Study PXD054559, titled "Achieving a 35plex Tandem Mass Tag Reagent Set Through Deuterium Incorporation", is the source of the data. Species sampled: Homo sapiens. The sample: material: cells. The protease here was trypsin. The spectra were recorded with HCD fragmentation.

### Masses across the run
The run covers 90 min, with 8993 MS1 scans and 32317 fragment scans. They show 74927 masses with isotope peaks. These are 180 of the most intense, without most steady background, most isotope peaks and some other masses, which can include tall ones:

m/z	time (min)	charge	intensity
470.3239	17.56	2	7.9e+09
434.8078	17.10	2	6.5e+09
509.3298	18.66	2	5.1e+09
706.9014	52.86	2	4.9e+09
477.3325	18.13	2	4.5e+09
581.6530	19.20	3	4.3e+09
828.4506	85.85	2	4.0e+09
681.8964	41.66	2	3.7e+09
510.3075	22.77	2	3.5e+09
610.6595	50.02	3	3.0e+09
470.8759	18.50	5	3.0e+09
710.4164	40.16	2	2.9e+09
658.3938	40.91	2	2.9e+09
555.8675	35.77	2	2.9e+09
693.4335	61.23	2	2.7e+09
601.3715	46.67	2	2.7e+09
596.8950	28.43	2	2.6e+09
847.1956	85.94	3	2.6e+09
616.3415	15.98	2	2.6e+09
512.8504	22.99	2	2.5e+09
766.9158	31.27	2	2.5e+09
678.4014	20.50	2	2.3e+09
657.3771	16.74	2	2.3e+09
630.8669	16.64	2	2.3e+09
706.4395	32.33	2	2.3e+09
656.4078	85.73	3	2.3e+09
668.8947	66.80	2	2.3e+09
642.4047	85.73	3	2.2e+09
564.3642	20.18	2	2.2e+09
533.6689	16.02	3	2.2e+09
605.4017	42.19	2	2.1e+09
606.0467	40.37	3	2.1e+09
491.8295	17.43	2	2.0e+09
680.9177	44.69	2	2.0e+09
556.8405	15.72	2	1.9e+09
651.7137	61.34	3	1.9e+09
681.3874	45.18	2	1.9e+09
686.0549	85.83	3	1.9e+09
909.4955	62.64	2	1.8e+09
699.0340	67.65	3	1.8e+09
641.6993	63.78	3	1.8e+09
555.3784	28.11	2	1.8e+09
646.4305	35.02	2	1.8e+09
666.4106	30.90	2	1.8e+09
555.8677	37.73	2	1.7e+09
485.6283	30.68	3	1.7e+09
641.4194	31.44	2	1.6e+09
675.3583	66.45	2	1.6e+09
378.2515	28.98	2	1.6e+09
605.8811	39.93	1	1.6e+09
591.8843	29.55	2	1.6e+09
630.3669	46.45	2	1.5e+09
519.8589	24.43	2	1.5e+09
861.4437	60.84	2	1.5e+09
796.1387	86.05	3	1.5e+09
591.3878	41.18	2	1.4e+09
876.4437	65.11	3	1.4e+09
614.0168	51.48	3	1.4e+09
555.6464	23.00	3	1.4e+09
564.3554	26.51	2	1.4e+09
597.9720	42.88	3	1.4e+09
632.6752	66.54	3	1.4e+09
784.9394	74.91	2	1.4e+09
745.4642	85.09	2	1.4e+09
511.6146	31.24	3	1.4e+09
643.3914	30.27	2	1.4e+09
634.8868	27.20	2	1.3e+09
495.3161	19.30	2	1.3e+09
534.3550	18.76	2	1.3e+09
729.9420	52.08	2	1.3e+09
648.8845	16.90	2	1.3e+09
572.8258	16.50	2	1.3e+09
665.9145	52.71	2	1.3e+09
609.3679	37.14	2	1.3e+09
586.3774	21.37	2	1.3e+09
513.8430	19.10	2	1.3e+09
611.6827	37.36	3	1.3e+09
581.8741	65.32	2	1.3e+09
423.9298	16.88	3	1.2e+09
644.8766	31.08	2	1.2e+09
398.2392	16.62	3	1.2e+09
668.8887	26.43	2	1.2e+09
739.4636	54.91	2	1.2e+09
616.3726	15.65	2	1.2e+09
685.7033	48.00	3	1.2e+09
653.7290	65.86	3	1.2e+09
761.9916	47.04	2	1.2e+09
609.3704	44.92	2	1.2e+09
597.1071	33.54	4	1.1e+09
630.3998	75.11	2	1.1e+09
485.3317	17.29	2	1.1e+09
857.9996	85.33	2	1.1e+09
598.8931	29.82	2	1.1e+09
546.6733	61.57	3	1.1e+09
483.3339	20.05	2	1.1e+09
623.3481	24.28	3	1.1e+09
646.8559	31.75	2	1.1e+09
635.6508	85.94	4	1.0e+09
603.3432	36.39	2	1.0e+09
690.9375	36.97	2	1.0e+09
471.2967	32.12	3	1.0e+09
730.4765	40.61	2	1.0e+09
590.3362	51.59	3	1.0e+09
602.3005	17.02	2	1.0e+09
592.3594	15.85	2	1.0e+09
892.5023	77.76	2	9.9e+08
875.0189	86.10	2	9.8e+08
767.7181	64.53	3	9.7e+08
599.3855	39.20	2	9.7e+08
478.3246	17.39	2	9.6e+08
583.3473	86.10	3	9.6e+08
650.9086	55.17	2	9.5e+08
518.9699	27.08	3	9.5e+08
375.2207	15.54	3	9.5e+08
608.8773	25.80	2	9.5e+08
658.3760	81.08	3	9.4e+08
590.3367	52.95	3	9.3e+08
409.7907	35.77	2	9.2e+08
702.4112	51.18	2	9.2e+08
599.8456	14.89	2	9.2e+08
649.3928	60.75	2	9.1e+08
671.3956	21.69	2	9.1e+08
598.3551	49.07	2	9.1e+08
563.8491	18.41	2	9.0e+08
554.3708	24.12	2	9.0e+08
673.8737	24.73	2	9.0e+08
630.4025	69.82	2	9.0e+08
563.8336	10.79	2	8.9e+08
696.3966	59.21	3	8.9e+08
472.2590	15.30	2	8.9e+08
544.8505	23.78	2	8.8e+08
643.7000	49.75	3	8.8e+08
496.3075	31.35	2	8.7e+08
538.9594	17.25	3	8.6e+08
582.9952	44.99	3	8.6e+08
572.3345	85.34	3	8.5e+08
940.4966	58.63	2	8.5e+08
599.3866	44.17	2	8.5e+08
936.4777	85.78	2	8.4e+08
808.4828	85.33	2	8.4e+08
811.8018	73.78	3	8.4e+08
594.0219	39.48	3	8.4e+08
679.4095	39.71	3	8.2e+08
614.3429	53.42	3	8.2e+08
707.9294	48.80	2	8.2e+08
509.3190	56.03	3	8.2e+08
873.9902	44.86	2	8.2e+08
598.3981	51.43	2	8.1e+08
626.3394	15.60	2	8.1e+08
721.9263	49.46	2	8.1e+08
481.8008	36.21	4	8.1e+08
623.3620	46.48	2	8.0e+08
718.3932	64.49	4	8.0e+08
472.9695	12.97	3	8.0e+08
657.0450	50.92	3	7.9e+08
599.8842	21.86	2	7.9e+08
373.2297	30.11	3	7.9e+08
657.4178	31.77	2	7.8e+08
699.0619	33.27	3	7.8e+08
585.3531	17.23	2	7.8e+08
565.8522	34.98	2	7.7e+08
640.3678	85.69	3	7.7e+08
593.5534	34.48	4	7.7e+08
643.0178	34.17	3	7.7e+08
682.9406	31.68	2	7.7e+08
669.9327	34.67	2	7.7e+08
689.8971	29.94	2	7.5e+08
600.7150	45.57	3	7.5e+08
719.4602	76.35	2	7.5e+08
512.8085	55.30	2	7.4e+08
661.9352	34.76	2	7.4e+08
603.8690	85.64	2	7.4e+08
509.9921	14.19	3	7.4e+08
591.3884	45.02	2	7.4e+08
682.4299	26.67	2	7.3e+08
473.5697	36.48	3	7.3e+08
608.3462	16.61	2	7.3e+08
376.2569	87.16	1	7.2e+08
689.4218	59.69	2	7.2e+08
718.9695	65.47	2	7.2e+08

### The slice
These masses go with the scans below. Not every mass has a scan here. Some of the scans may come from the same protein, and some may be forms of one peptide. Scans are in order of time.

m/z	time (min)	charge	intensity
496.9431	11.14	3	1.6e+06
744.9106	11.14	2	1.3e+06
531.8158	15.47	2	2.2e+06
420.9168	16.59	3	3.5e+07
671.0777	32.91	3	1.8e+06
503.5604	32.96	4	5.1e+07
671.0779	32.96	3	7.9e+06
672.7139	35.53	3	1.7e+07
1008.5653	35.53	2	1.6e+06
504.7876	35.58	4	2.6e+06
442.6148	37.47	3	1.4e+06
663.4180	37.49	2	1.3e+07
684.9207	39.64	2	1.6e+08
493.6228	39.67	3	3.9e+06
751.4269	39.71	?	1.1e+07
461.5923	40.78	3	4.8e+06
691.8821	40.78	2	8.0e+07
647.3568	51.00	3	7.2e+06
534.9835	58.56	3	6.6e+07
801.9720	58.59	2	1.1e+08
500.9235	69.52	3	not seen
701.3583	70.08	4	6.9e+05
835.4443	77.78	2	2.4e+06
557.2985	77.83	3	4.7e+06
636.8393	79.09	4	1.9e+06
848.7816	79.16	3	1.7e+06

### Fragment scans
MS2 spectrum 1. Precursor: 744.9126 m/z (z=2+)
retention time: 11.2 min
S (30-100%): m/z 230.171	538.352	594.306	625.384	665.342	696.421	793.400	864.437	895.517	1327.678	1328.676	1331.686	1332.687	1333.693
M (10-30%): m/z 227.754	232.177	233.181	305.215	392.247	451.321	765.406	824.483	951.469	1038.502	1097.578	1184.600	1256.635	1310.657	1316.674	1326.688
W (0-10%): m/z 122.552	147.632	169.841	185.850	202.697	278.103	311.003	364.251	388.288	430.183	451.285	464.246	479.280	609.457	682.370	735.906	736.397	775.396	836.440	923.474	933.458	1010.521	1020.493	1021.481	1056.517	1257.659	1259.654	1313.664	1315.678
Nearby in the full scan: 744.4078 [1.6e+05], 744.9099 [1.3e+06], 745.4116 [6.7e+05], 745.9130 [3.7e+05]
Assigned peaks: 305.215: intact tag, 364.251: a1, 392.247: b1, 451.285: a2, 451.321: y1, 479.280: b2, 538.352: y2, 594.306: b3, 625.384: y3, 665.342: b4, 696.421: y4, 735.906: precursor-18^2, 736.397: precursor-17^2, 765.406: a5, 775.396: b5-18, 793.400: b5, 824.483: y5, 836.440: a6, 864.437: b6, 895.517: y6, 923.474: a7, 933.458: b7-18, 951.469: b7, 1020.493: b8-18, 1021.481: b8-17, 1038.502: b8, 1097.578: y8
Suggested sequence: [TMTpro]-SSDAQASSK[TMTpro] [almost certain, 99%]
From: Actin-related protein 5 (ACTR5, Q9H9F9)

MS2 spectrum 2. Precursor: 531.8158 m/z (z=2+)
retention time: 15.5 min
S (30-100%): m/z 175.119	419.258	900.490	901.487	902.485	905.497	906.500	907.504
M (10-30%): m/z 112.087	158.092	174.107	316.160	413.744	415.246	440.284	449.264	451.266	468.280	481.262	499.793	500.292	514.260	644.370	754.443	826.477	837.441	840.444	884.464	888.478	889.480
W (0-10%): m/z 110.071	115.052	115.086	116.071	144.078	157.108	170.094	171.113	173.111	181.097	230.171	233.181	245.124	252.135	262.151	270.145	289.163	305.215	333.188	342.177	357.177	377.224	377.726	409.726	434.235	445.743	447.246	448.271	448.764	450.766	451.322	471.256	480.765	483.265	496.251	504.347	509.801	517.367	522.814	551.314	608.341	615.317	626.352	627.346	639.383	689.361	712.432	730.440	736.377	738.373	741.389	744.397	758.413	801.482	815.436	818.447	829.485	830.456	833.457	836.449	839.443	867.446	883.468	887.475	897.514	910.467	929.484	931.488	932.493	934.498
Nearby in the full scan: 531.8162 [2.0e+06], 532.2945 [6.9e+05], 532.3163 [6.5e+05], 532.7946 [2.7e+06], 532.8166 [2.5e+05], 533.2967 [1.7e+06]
Assigned peaks: 112.087: imm R-17, 157.108: y1-18, 158.092: y1-17, 175.119: y1, 245.124: y2-17, 262.151: y2, 305.215: intact tag, 316.160: y3-17, 333.188: y3, 419.258: b1, 434.235: y4, 504.347: a2, 514.260: y5-17, 522.814: precursor-18^2, 627.346: y6-17, 644.370: y6, 712.432: b4-18, 730.440: b4, 801.482: b5
Suggested sequence: [TMTpro]-NLPTASR [more likely than not, 65%]; else none of these [less likely, 35%]
From: RAD50-interacting protein 1 (RINT1, Q6NUQ1), if the peptide is right

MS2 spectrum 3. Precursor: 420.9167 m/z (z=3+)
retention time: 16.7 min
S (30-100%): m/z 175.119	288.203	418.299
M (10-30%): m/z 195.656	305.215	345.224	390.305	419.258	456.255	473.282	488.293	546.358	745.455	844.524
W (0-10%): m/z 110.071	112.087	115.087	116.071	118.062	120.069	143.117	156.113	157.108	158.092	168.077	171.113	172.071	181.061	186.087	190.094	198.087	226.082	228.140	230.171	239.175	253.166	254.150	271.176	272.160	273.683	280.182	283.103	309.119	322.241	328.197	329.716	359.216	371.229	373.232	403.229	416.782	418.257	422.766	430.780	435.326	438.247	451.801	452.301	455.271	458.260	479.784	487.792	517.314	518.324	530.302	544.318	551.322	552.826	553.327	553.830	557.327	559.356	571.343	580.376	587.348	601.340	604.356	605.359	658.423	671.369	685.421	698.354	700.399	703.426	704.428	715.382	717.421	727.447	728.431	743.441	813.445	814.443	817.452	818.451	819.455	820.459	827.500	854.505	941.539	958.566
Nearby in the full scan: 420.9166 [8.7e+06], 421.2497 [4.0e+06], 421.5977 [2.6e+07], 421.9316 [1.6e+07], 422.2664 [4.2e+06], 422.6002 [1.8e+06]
Assigned peaks: 112.087: imm R-17, 143.117: int GI-28, 157.108: y1-18, 158.092: y1-17, 171.113: int GI, 172.071: int NG, 175.119: y1, 186.087: int QG, 271.176: y2-17, 288.203: y2, 305.215: intact tag, 328.197: y3-17, 345.224: y3, 390.305: a1, 418.299: b1, 455.271: y4-18, 456.255: y4-17, 473.282: y4, 544.318: y5, 546.358: b2, 601.340: y6, 698.354: y7-17, 700.399: b4-17, 715.382: y7, 717.421: b4
Suggested sequence: [TMTpro]-IQNGAQGIR [almost certain, 99%]
From: Heterogeneous nuclear ribonucleoprotein H (HNRNPH1, P31943)

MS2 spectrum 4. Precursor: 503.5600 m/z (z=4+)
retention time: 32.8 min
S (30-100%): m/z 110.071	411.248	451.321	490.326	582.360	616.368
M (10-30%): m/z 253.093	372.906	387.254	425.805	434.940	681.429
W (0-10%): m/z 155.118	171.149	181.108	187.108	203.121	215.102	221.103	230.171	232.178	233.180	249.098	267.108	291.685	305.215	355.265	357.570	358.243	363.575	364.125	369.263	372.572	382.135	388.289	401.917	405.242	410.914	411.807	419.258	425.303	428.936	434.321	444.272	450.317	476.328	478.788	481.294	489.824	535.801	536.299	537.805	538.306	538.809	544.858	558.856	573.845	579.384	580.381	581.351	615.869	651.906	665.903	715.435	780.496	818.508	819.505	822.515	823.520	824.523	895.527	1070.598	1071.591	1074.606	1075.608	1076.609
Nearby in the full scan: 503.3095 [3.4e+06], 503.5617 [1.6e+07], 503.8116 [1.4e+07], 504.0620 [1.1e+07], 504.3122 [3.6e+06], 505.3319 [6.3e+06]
Assigned peaks: 110.071: imm H, 187.108: int DV-28, 215.102: int DV, 249.098: int EH-18, 253.093: int HD, 267.108: int EH, 291.685: y2^2, 305.215: intact tag, 364.125: int EHD-18, 369.263: b1^2, 372.906: b4^3, 382.135: int EHD, 411.248: b5^3, 425.805: b2^2, 444.272: b6^3, 451.321: y1, 490.326: b3^2, 558.856: b4^2, 582.360: y2, 616.368: b5^2, 665.903: b6^2, 681.429: y3, 715.435: b7^2, 780.496: y4, 895.527: y5
Suggested sequence: [TMTpro]-K[TMTpro]IEHDVVMK[TMTpro] [almost certain, 99%]
From: Leydig cell tumor 10 kDa protein homolog (C19orf53, Q9UNZ5)

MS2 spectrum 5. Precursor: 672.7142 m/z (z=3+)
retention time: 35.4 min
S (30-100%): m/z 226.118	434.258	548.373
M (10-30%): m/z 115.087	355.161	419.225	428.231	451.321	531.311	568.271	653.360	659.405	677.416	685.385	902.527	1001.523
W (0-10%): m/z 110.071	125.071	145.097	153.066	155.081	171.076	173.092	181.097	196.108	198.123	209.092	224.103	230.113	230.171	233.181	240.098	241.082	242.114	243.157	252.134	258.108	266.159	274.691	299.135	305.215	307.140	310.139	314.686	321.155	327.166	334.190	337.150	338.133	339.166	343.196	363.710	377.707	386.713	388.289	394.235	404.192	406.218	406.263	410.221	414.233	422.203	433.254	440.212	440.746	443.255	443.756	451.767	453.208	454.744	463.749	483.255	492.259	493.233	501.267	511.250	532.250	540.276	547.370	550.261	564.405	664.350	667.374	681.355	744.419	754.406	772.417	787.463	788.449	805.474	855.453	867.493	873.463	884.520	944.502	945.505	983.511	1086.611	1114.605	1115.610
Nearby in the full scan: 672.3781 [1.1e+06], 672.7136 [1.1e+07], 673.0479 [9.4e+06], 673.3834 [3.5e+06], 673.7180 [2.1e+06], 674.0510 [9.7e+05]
Assigned peaks: 145.097: int TA-28, 155.081: int PG, 173.092: int TA, 198.123: int PQ-28, 224.103: int PGS-18, 226.118: int PQ, 230.113: int TAG, 240.098: int QE-18, 242.114: int PGS, 252.134: int PPG, 258.108: int QE, 274.691: y2^2, 305.215: intact tag, 337.150: int PQE-18, 339.166: int PPGS, 343.196: int TAGL, 355.161: int PQE, 394.235: y4-18^2, 406.263: a1, 434.258: b1, 440.212: int PPGST, 443.255: y5-17^2, 443.756: y5-17^2 M+1, 451.321: y1, 451.767: y5^2, 511.250: int PPGSTA, 531.311: b2, 548.373: y2, 659.405: y3-18, 667.374: b4-18, 677.416: y3, 685.385: b4, 744.419: a5, 754.406: b5-18, 772.417: b5, 787.463: y4-18, 788.449: y4-17, 805.474: y4, 855.453: b6-18, 873.463: b6, 884.520: y5-18, 902.527: y5, 944.502: b7, 945.505: b7 M+1, 983.511: b8-18, 1001.523: b8, 1086.611: a9, 1114.605: b9, 1115.610: b9 M+1
Suggested sequence: [TMTpro]-EPPGSTAGLPQEPK[TMTpro] [almost certain, 99%]
From: Death-inducer obliterator 1 (DIDO1, Q9BTC0)

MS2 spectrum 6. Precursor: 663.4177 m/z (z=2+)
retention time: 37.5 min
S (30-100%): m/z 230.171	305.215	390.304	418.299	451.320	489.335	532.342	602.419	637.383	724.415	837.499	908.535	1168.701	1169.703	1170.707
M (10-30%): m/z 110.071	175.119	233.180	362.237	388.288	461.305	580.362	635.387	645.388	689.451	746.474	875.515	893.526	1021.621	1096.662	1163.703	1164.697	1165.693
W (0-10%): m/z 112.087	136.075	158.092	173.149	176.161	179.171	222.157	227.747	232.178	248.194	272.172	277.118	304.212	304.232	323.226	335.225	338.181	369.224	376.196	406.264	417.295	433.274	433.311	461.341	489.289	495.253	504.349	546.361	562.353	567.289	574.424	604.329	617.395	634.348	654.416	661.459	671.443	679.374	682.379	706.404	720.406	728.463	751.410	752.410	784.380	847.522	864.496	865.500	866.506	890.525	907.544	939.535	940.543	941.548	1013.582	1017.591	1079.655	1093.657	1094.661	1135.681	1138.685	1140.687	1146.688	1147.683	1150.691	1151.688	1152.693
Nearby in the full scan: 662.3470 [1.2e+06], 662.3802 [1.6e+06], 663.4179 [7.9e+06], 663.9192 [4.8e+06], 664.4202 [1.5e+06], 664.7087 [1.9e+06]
Assigned peaks: 305.215: intact tag, 390.304: a1, 418.299: b1, 433.311: y1-18, 451.320: y1, 461.341: a2, 489.335: b2, 562.353: y2-18, 574.424: a3, 580.362: y2, 602.419: b3, 637.383: y3, 654.416: precursor-18^2, 661.459: a4, 671.443: b4-18, 689.451: b4, 706.404: y4-18, 724.415: y4, 728.463: b5-18, 746.474: b5, 837.499: y5, 847.522: a6, 875.515: b6, 890.525: y6-18, 908.535: y6
Suggested sequence: [TMTpro]-IALSGEK[TMTpro] [highly likely, 85%]; else [TMTpro]-LALSGEK[TMTpro] [less likely, 10%]
Leucine and isoleucine cannot be told apart here.
From: BTB/POZ domain-containing protein KCTD15 (KCTD15, Q96SI1) (or a close relative)

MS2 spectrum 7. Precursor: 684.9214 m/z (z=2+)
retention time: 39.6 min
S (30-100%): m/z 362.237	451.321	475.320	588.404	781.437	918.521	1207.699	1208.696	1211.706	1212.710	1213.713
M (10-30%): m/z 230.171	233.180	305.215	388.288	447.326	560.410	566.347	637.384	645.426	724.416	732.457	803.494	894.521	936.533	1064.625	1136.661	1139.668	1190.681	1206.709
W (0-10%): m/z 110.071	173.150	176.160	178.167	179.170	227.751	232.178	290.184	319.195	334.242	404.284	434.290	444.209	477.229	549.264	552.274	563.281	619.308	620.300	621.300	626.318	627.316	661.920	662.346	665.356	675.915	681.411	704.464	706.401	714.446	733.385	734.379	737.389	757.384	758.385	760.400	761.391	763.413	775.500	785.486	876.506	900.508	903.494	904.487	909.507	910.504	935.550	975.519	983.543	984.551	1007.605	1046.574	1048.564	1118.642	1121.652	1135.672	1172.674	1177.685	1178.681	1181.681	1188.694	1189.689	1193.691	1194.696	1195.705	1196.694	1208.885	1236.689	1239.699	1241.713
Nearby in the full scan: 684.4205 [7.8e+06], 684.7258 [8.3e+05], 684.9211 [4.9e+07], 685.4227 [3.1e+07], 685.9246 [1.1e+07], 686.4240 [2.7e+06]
Assigned peaks: 305.215: intact tag, 334.242: a1, 362.237: b1, 434.290: y1-17, 447.326: a2, 451.321: y1, 475.320: b2, 560.410: a3, 566.347: y2, 588.404: b3, 637.384: y3, 645.426: b4, 675.915: precursor-18^2, 704.464: a5, 706.401: y4-18, 714.446: b5-18, 724.416: y4, 732.457: b5, 775.500: a6, 781.437: y5, 785.486: b6-18, 803.494: b6, 876.506: y6-18, 894.521: y6, 900.508: b7-18, 918.521: b7, 1007.605: y7
Suggested sequence: [TMTpro]-GLLGSADK[TMTpro] [almost certain, 99%]
From: FAST kinase domain-containing protein 4 (TBRG4, Q969Z0)

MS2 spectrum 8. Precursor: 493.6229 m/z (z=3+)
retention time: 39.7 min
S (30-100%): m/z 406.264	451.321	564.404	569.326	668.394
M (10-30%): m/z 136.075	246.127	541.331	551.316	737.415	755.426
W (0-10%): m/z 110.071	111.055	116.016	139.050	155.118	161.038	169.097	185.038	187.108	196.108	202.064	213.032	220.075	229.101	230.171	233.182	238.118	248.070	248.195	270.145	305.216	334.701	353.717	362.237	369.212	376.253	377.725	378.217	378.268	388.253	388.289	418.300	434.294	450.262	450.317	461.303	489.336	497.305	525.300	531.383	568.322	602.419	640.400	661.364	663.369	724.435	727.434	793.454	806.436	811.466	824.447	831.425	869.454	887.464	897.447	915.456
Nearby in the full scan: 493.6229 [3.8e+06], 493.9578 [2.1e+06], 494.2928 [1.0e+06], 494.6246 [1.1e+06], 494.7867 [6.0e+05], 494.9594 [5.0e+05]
Assigned peaks: 136.075: imm Y, 169.097: int VS-18, 187.108: int VS, 220.075: int SC[Carbamidomethyl]-28, 248.070: int SC[Carbamidomethyl], 305.216: intact tag, 378.268: a1, 406.264: b1, 434.294: y1-17, 451.321: y1, 541.331: a2, 551.316: b2-18, 564.404: y2, 569.326: b2, 640.400: a3, 668.394: b3, 724.435: y3, 727.434: a4, 737.415: b4-18, 755.426: b4, 793.454: y4-18, 811.466: y4, 887.464: a5, 897.447: b5-18, 915.456: b5
Suggested sequence: [TMTpro]-TYVSC[Carbamidomethyl]LK[TMTpro] [almost certain, 99%]
From: A-kinase anchor protein 1, mitochondrial (AKAP1, Q92667)

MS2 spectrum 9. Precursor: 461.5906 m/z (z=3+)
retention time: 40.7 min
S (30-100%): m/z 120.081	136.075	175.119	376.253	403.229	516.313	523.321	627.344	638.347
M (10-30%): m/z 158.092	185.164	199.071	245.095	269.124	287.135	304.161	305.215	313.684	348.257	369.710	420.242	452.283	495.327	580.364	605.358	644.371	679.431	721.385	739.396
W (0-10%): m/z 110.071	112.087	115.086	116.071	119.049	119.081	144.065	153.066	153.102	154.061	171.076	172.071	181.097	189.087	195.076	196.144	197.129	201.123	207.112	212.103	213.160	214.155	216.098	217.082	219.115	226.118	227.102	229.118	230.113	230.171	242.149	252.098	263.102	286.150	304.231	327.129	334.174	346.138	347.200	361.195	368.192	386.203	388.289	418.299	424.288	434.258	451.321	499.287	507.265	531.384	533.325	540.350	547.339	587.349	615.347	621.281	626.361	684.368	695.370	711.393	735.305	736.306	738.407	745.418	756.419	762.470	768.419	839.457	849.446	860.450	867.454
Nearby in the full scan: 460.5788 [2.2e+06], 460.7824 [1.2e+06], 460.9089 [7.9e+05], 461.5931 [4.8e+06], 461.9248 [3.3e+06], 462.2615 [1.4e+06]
Assigned peaks: 112.087: imm R-17, 120.081: imm F, 158.092: y1-17, 175.119: y1, 185.164: int LV-28, 189.087: int DT-28, 199.071: int DT-18, 201.123: int VE-28, 212.103: int TQ-18, 213.160: int LV, 214.155: int QL-28, 217.082: int DT, 229.118: int VE, 230.113: int TQ, 242.149: int QL, 263.102: int FD, 286.150: y2-18, 287.135: y2-17, 304.161: y2, 305.215: intact tag, 313.684: y5-18^2, 348.257: a1, 376.253: b1, 386.203: y3-17, 403.229: y3, 495.327: a2, 499.287: y4-17, 516.313: y4, 523.321: b2, 626.361: y5-18, 627.344: y5-17, 638.347: b3, 644.371: y5, 721.385: b4-18, 739.396: b4, 745.418: y6, 839.457: a5, 849.446: b5-18, 860.450: y7, 867.454: b5
Suggested sequence: [TMTpro]-AFDTQLVER [almost certain, 99%]
From: Death-inducer obliterator 1 (DIDO1, Q9BTC0)

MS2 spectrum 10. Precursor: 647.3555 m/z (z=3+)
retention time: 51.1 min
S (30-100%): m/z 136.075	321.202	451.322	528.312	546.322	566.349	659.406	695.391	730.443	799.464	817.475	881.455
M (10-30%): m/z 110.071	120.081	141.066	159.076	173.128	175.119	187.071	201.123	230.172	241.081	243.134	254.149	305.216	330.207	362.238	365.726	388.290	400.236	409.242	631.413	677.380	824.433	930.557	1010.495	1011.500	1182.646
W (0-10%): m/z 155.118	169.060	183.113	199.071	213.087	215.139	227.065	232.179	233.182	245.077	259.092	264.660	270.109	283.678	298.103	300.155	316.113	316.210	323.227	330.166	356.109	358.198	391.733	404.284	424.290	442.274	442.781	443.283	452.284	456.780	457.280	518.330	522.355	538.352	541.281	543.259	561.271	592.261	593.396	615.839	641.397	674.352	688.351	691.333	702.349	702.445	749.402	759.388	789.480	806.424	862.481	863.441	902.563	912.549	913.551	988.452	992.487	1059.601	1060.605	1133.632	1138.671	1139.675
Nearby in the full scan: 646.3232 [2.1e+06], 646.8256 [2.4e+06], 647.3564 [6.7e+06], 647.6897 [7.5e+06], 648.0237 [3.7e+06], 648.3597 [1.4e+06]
Assigned peaks: 141.066: int AS-18, 159.076: int AS, 169.060: int EG-18, 173.128: int SL-28, 183.113: int SL-18, 187.071: int EG, 201.123: int SL, 215.139: int LE-28, 227.065: int ED-18, 241.081: int EE-18, 243.134: int LE, 245.077: int ED, 259.092: int EE, 283.678: y2^2, 298.103: int EGE-18, 300.155: int LEG, 305.216: intact tag, 316.113: int EGE, 330.166: int SLE, 362.238: b1, 451.322: y1, 518.330: a3, 528.312: b3-18, 546.322: b3, 566.349: y2, 631.413: a4, 641.397: b4-18, 659.406: b4, 677.380: y3-18, 695.391: y3, 702.445: a5, 730.443: b5, 789.480: a6, 799.464: b6-18, 806.424: y4-18, 817.475: b6, 824.433: y4, 863.441: y5-18, 881.455: y5, 902.563: a7, 912.549: b7-18, 930.557: b7, 992.487: y6-18, 1010.495: y6, 1011.500: y6 M+1, 1059.601: b8
Suggested sequence: [TMTpro]-GPSLASLEGEEDK[TMTpro] [almost certain, 99%]
From: A-kinase anchor protein 1, mitochondrial (AKAP1, Q92667)

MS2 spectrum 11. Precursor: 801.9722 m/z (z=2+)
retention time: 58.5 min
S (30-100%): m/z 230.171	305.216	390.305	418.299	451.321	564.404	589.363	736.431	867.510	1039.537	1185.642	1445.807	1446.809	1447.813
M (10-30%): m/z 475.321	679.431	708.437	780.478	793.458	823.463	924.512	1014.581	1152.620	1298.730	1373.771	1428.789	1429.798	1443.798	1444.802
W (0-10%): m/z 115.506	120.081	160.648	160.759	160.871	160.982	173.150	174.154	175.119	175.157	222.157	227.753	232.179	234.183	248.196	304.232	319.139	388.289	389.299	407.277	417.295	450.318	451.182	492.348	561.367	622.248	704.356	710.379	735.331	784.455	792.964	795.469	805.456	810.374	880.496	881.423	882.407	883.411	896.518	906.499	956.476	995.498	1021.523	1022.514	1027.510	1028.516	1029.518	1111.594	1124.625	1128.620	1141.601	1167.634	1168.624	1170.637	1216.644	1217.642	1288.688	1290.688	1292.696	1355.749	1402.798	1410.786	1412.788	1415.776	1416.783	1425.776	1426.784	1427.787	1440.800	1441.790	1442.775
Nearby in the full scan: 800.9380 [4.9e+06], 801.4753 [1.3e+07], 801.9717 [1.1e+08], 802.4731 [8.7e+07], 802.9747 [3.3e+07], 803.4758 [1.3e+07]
Assigned peaks: 120.081: imm F, 305.216: intact tag, 319.139: int GNF, 390.305: a1, 418.299: b1, 451.182: int FSTD, 451.321: y1, 475.321: b2, 561.367: a3, 564.404: y2, 589.363: b3, 679.431: y3, 708.437: a4, 736.431: b4, 780.478: y4, 792.964: precursor-18^2, 793.458: precursor-17^2, 795.469: a5, 805.456: b5-18, 823.463: b5, 867.510: y5, 896.518: a6, 906.499: b6-18, 924.512: b6, 1014.581: y6, 1021.523: b7-18, 1022.514: b7-17, 1039.537: b7, 1111.594: y7-17, 1124.625: a8, 1128.620: y7, 1152.620: b8, 1167.634: y8-18, 1168.624: y8-17, 1185.642: y8
Suggested sequence: [TMTpro]-IGNFSTDIK[TMTpro] [almost certain, 99%]
From: Plastin-2 (LCP1, P13796)

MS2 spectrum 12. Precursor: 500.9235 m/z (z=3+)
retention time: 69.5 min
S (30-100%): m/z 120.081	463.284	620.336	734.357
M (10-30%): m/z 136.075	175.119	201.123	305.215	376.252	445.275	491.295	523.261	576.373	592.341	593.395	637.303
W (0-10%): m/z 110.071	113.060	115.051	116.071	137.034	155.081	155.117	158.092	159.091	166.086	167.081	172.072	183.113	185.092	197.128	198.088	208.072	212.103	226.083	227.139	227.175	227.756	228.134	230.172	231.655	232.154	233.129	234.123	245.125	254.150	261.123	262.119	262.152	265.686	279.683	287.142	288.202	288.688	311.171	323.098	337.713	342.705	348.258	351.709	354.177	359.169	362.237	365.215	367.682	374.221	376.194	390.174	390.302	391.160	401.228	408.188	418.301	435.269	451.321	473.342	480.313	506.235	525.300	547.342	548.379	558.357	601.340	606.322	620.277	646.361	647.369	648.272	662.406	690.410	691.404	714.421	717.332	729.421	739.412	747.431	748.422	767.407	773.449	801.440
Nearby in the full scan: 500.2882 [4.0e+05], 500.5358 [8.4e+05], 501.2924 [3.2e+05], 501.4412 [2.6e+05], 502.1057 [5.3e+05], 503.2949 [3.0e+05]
Assigned peaks: 120.081: imm F, 158.092: y1-17, 159.091: imm W, 175.119: y1, 212.103: int PN, 234.123: int NF-28, 245.125: y2-17, 262.119: int NF, 262.152: y2, 305.215: intact tag, 359.169: y3-17, 367.682: y6^2, 376.194: y3, 491.295: b1, 506.235: y4-17, 523.261: y4, 592.341: a2, 620.277: y5-17, 620.336: b2, 637.303: y5, 717.332: y6-17, 734.357: y6, 739.412: a3, 767.407: b3
Suggested sequence: [TMTpro]-WEFPNFNSR [almost certain, 99%]
From: FAST kinase domain-containing protein 4 (TBRG4, Q969Z0)

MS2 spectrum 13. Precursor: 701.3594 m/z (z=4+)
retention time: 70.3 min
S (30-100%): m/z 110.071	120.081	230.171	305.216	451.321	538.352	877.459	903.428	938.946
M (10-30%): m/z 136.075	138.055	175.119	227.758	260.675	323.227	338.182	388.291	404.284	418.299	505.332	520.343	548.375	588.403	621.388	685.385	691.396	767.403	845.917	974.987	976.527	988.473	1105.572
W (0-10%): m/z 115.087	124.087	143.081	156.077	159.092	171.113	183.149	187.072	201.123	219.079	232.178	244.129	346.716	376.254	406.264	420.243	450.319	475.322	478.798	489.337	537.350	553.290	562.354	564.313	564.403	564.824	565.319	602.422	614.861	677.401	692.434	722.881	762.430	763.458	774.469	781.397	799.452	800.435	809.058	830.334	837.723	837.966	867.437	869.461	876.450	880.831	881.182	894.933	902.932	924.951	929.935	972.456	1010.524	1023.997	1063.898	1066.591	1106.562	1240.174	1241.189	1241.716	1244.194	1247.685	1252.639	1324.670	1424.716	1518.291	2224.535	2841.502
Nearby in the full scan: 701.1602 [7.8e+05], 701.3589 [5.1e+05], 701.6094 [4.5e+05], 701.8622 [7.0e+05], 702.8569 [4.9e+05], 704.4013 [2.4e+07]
Assigned peaks: 110.071: imm H, 115.087: int AA-28, 120.081: imm F, 143.081: int AA, 171.113: int AV, 187.072: int GE, 219.079: int AM[Oxidation], 260.675: y2-18^2, 305.216: intact tag, 404.284: b1, 451.321: y1, 505.332: b2, 520.343: y2-18, 538.352: y2, 562.354: b3, 621.388: y3-64, 685.385: y3, 691.396: b4, 762.430: b5, 781.397: b12^2, 845.917: b13^2, 877.459: b6, 903.428: b14^2, 929.935: b15-18^2, 938.946: b15^2, 976.527: b7, 988.473: b16^2, 1023.997: b17^2, 1105.572: b8, 1252.639: b9, 1424.716: b11
Suggested sequence: [TMTpro]-VTGEADVEFATHEDAVAAM[Oxidation]SK[TMTpro] [almost certain, 99%]
From: Heterogeneous nuclear ribonucleoprotein H (HNRNPH1, P31943)

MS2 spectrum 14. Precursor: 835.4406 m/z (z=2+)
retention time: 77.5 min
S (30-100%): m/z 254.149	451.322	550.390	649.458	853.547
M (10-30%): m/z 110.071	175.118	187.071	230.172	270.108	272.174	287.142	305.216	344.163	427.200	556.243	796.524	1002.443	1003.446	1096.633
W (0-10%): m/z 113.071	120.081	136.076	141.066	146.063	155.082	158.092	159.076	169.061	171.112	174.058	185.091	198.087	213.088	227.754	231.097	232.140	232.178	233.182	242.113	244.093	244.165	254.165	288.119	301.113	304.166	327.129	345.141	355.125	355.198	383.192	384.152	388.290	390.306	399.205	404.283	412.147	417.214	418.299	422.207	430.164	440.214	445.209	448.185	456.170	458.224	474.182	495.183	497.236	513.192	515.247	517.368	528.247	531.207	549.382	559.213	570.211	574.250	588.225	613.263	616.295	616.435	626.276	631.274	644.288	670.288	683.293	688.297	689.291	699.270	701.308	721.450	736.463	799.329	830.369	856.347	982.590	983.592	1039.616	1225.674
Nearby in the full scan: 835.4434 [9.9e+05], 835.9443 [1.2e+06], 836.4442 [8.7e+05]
Assigned peaks: 120.081: imm F, 141.066: int GT-18, 146.063: a1, 159.076: int GT, 169.061: int EG-18, 171.112: int LG, 174.058: b1, 187.071: int EG, 213.088: int TE-18, 231.097: int TE, 244.093: int EGG, 270.108: int GTE-18, 287.142: b2, 288.119: int GTE, 301.113: int GGEG, 304.166: int GFV, 305.216: intact tag, 344.163: b3, 345.141: int GTEG, 417.214: a4, 427.200: b4-18, 445.209: b4, 451.322: y1, 550.390: y2, 556.243: b5-18, 574.250: b5, 613.263: b6-18, 631.274: b6, 649.458: y3, 670.288: b7-18, 688.297: b7, 796.524: y4, 799.329: b8-18, 853.547: y5, 856.347: b9-18, 982.590: y6, 983.592: y6 M+1, 1039.616: y7, 1096.633: y8, 1225.674: y9
Suggested sequence: [Acetyl]-MLGTEGGEGFVVK[TMTpro] [almost certain, 99%]
From: Heterogeneous nuclear ribonucleoprotein H (HNRNPH1, P31943)

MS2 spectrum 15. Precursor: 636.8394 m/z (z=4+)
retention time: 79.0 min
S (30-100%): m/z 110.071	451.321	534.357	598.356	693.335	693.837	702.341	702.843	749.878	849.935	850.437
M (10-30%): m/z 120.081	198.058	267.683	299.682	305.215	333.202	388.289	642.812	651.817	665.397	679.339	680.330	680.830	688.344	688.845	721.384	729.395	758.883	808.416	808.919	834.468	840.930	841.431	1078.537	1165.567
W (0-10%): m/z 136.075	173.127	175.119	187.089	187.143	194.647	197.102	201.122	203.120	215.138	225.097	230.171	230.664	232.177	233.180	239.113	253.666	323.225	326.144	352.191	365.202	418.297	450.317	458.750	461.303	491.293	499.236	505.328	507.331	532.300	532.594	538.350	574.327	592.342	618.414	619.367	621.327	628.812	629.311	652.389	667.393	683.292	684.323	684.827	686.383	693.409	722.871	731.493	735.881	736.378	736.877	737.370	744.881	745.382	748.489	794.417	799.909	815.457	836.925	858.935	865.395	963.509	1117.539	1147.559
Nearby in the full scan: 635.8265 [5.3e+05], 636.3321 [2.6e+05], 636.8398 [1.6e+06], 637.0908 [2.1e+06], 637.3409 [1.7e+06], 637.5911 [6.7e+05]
Assigned peaks: 110.071: imm H, 173.127: int VT-28, 187.143: int TL-28, 197.102: int SH-28, 201.122: int VT, 215.138: int TL, 225.097: int SH, 239.113: int HT, 267.683: y2-64^2, 299.682: y2^2, 305.215: intact tag, 326.144: int SHT, 333.202: y3-64^2, 365.202: y3^2, 451.321: y1, 491.293: b1, 534.357: y2-64, 574.327: b2-18, 592.342: b2, 598.356: y2, 642.812: b8-18^2, 651.817: b8^2, 665.397: y3-64, 693.335: b9-18^2, 693.837: b9-18^2 M+1, 702.341: b9^2, 702.843: b9^2 M+1, 721.384: b3, 729.395: y3, 749.878: b10-18^2, 758.883: b10^2, 808.416: b11^2, 808.919: b11^2 M+1, 834.468: b4, 849.935: b12-18^2, 850.437: b12-18^2 M+1, 858.935: b12^2, 963.509: b5, 1078.537: b6, 1147.559: b7-18, 1165.567: b7
Suggested sequence: [TMTpro]-WTEIEDSHTLVTVMM[Oxidation]K[TMTpro] [almost certain, 99%]
From: FAST kinase domain-containing protein 4 (TBRG4, Q969Z0)

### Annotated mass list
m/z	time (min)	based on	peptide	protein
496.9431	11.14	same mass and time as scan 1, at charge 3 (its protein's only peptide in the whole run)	[TMTpro]-SSDAQASSK[TMTpro]	ACTR5 (rests on one peptide)
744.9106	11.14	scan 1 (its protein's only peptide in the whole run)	[TMTpro]-SSDAQASSK[TMTpro]	ACTR5 (rests on one peptide)
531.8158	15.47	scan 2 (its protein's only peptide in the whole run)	[TMTpro]-NLPTASR (uncertain)	RINT1, if the peptide is right (rests on one peptide)
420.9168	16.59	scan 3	[TMTpro]-IQNGAQGIR	HNRNPH1
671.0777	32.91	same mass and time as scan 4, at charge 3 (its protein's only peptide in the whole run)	[TMTpro]-K[TMTpro]IEHDVVMK[TMTpro]	C19orf53 (rests on one peptide)
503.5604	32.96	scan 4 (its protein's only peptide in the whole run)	[TMTpro]-K[TMTpro]IEHDVVMK[TMTpro]	C19orf53 (rests on one peptide)
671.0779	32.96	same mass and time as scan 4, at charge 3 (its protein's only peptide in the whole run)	[TMTpro]-K[TMTpro]IEHDVVMK[TMTpro]	C19orf53 (rests on one peptide)
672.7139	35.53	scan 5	[TMTpro]-EPPGSTAGLPQEPK[TMTpro]	DIDO1
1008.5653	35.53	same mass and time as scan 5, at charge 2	[TMTpro]-EPPGSTAGLPQEPK[TMTpro]	DIDO1
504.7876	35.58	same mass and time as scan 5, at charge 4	[TMTpro]-EPPGSTAGLPQEPK[TMTpro]	DIDO1
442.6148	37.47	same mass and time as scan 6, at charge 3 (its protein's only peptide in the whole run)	[TMTpro]-IALSGEK[TMTpro]	KCTD15 (or a close relative) (rests on one peptide)
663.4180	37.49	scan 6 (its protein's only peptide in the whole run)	[TMTpro]-IALSGEK[TMTpro]	KCTD15 (or a close relative) (rests on one peptide)
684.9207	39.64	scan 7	[TMTpro]-GLLGSADK[TMTpro]	TBRG4
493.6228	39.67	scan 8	[TMTpro]-TYVSC[Carbamidomethyl]LK[TMTpro]	AKAP1
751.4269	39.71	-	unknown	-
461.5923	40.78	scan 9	[TMTpro]-AFDTQLVER	DIDO1
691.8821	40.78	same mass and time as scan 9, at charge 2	[TMTpro]-AFDTQLVER	DIDO1
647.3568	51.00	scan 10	[TMTpro]-GPSLASLEGEEDK[TMTpro]	AKAP1
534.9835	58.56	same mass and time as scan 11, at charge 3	[TMTpro]-IGNFSTDIK[TMTpro]	LCP1
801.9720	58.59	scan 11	[TMTpro]-IGNFSTDIK[TMTpro]	LCP1
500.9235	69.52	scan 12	[TMTpro]-WEFPNFNSR	TBRG4
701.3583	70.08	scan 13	[TMTpro]-VTGEADVEFATHEDAVAAM[Oxidation]SK[TMTpro]	HNRNPH1
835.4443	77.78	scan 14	[Acetyl]-MLGTEGGEGFVVK[TMTpro]	HNRNPH1
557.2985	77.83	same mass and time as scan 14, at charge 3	[Acetyl]-MLGTEGGEGFVVK[TMTpro]	HNRNPH1
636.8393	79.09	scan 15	[TMTpro]-WTEIEDSHTLVTVMM[Oxidation]K[TMTpro]	TBRG4
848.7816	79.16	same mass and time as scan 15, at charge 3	[TMTpro]-WTEIEDSHTLVTVMM[Oxidation]K[TMTpro]	TBRG4

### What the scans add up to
- Scans 3, 13 and 14: 3 peptides of Heterogeneous nuclear ribonucleoprotein H (HNRNPH1, P31943). These scans cover residues 2-14, 36-44 and 327-347 of its 449 residues.
- Scans 5 and 9: 2 peptides of Death-inducer obliterator 1 (DIDO1, Q9BTC0). These scans cover residues 1334-1347 and 1396-1404 of its 2240 residues.
- Scans 7, 12 and 15: 3 peptides of FAST kinase domain-containing protein 4 (TBRG4, Q969Z0). These scans cover residues 215-230, 502-509 and 566-574 of its 631 residues.
- Scans 8 and 10: 2 peptides of A-kinase anchor protein 1, mitochondrial (AKAP1, Q92667). These scans cover residues 233-245 and 434-440 of its 903 residues.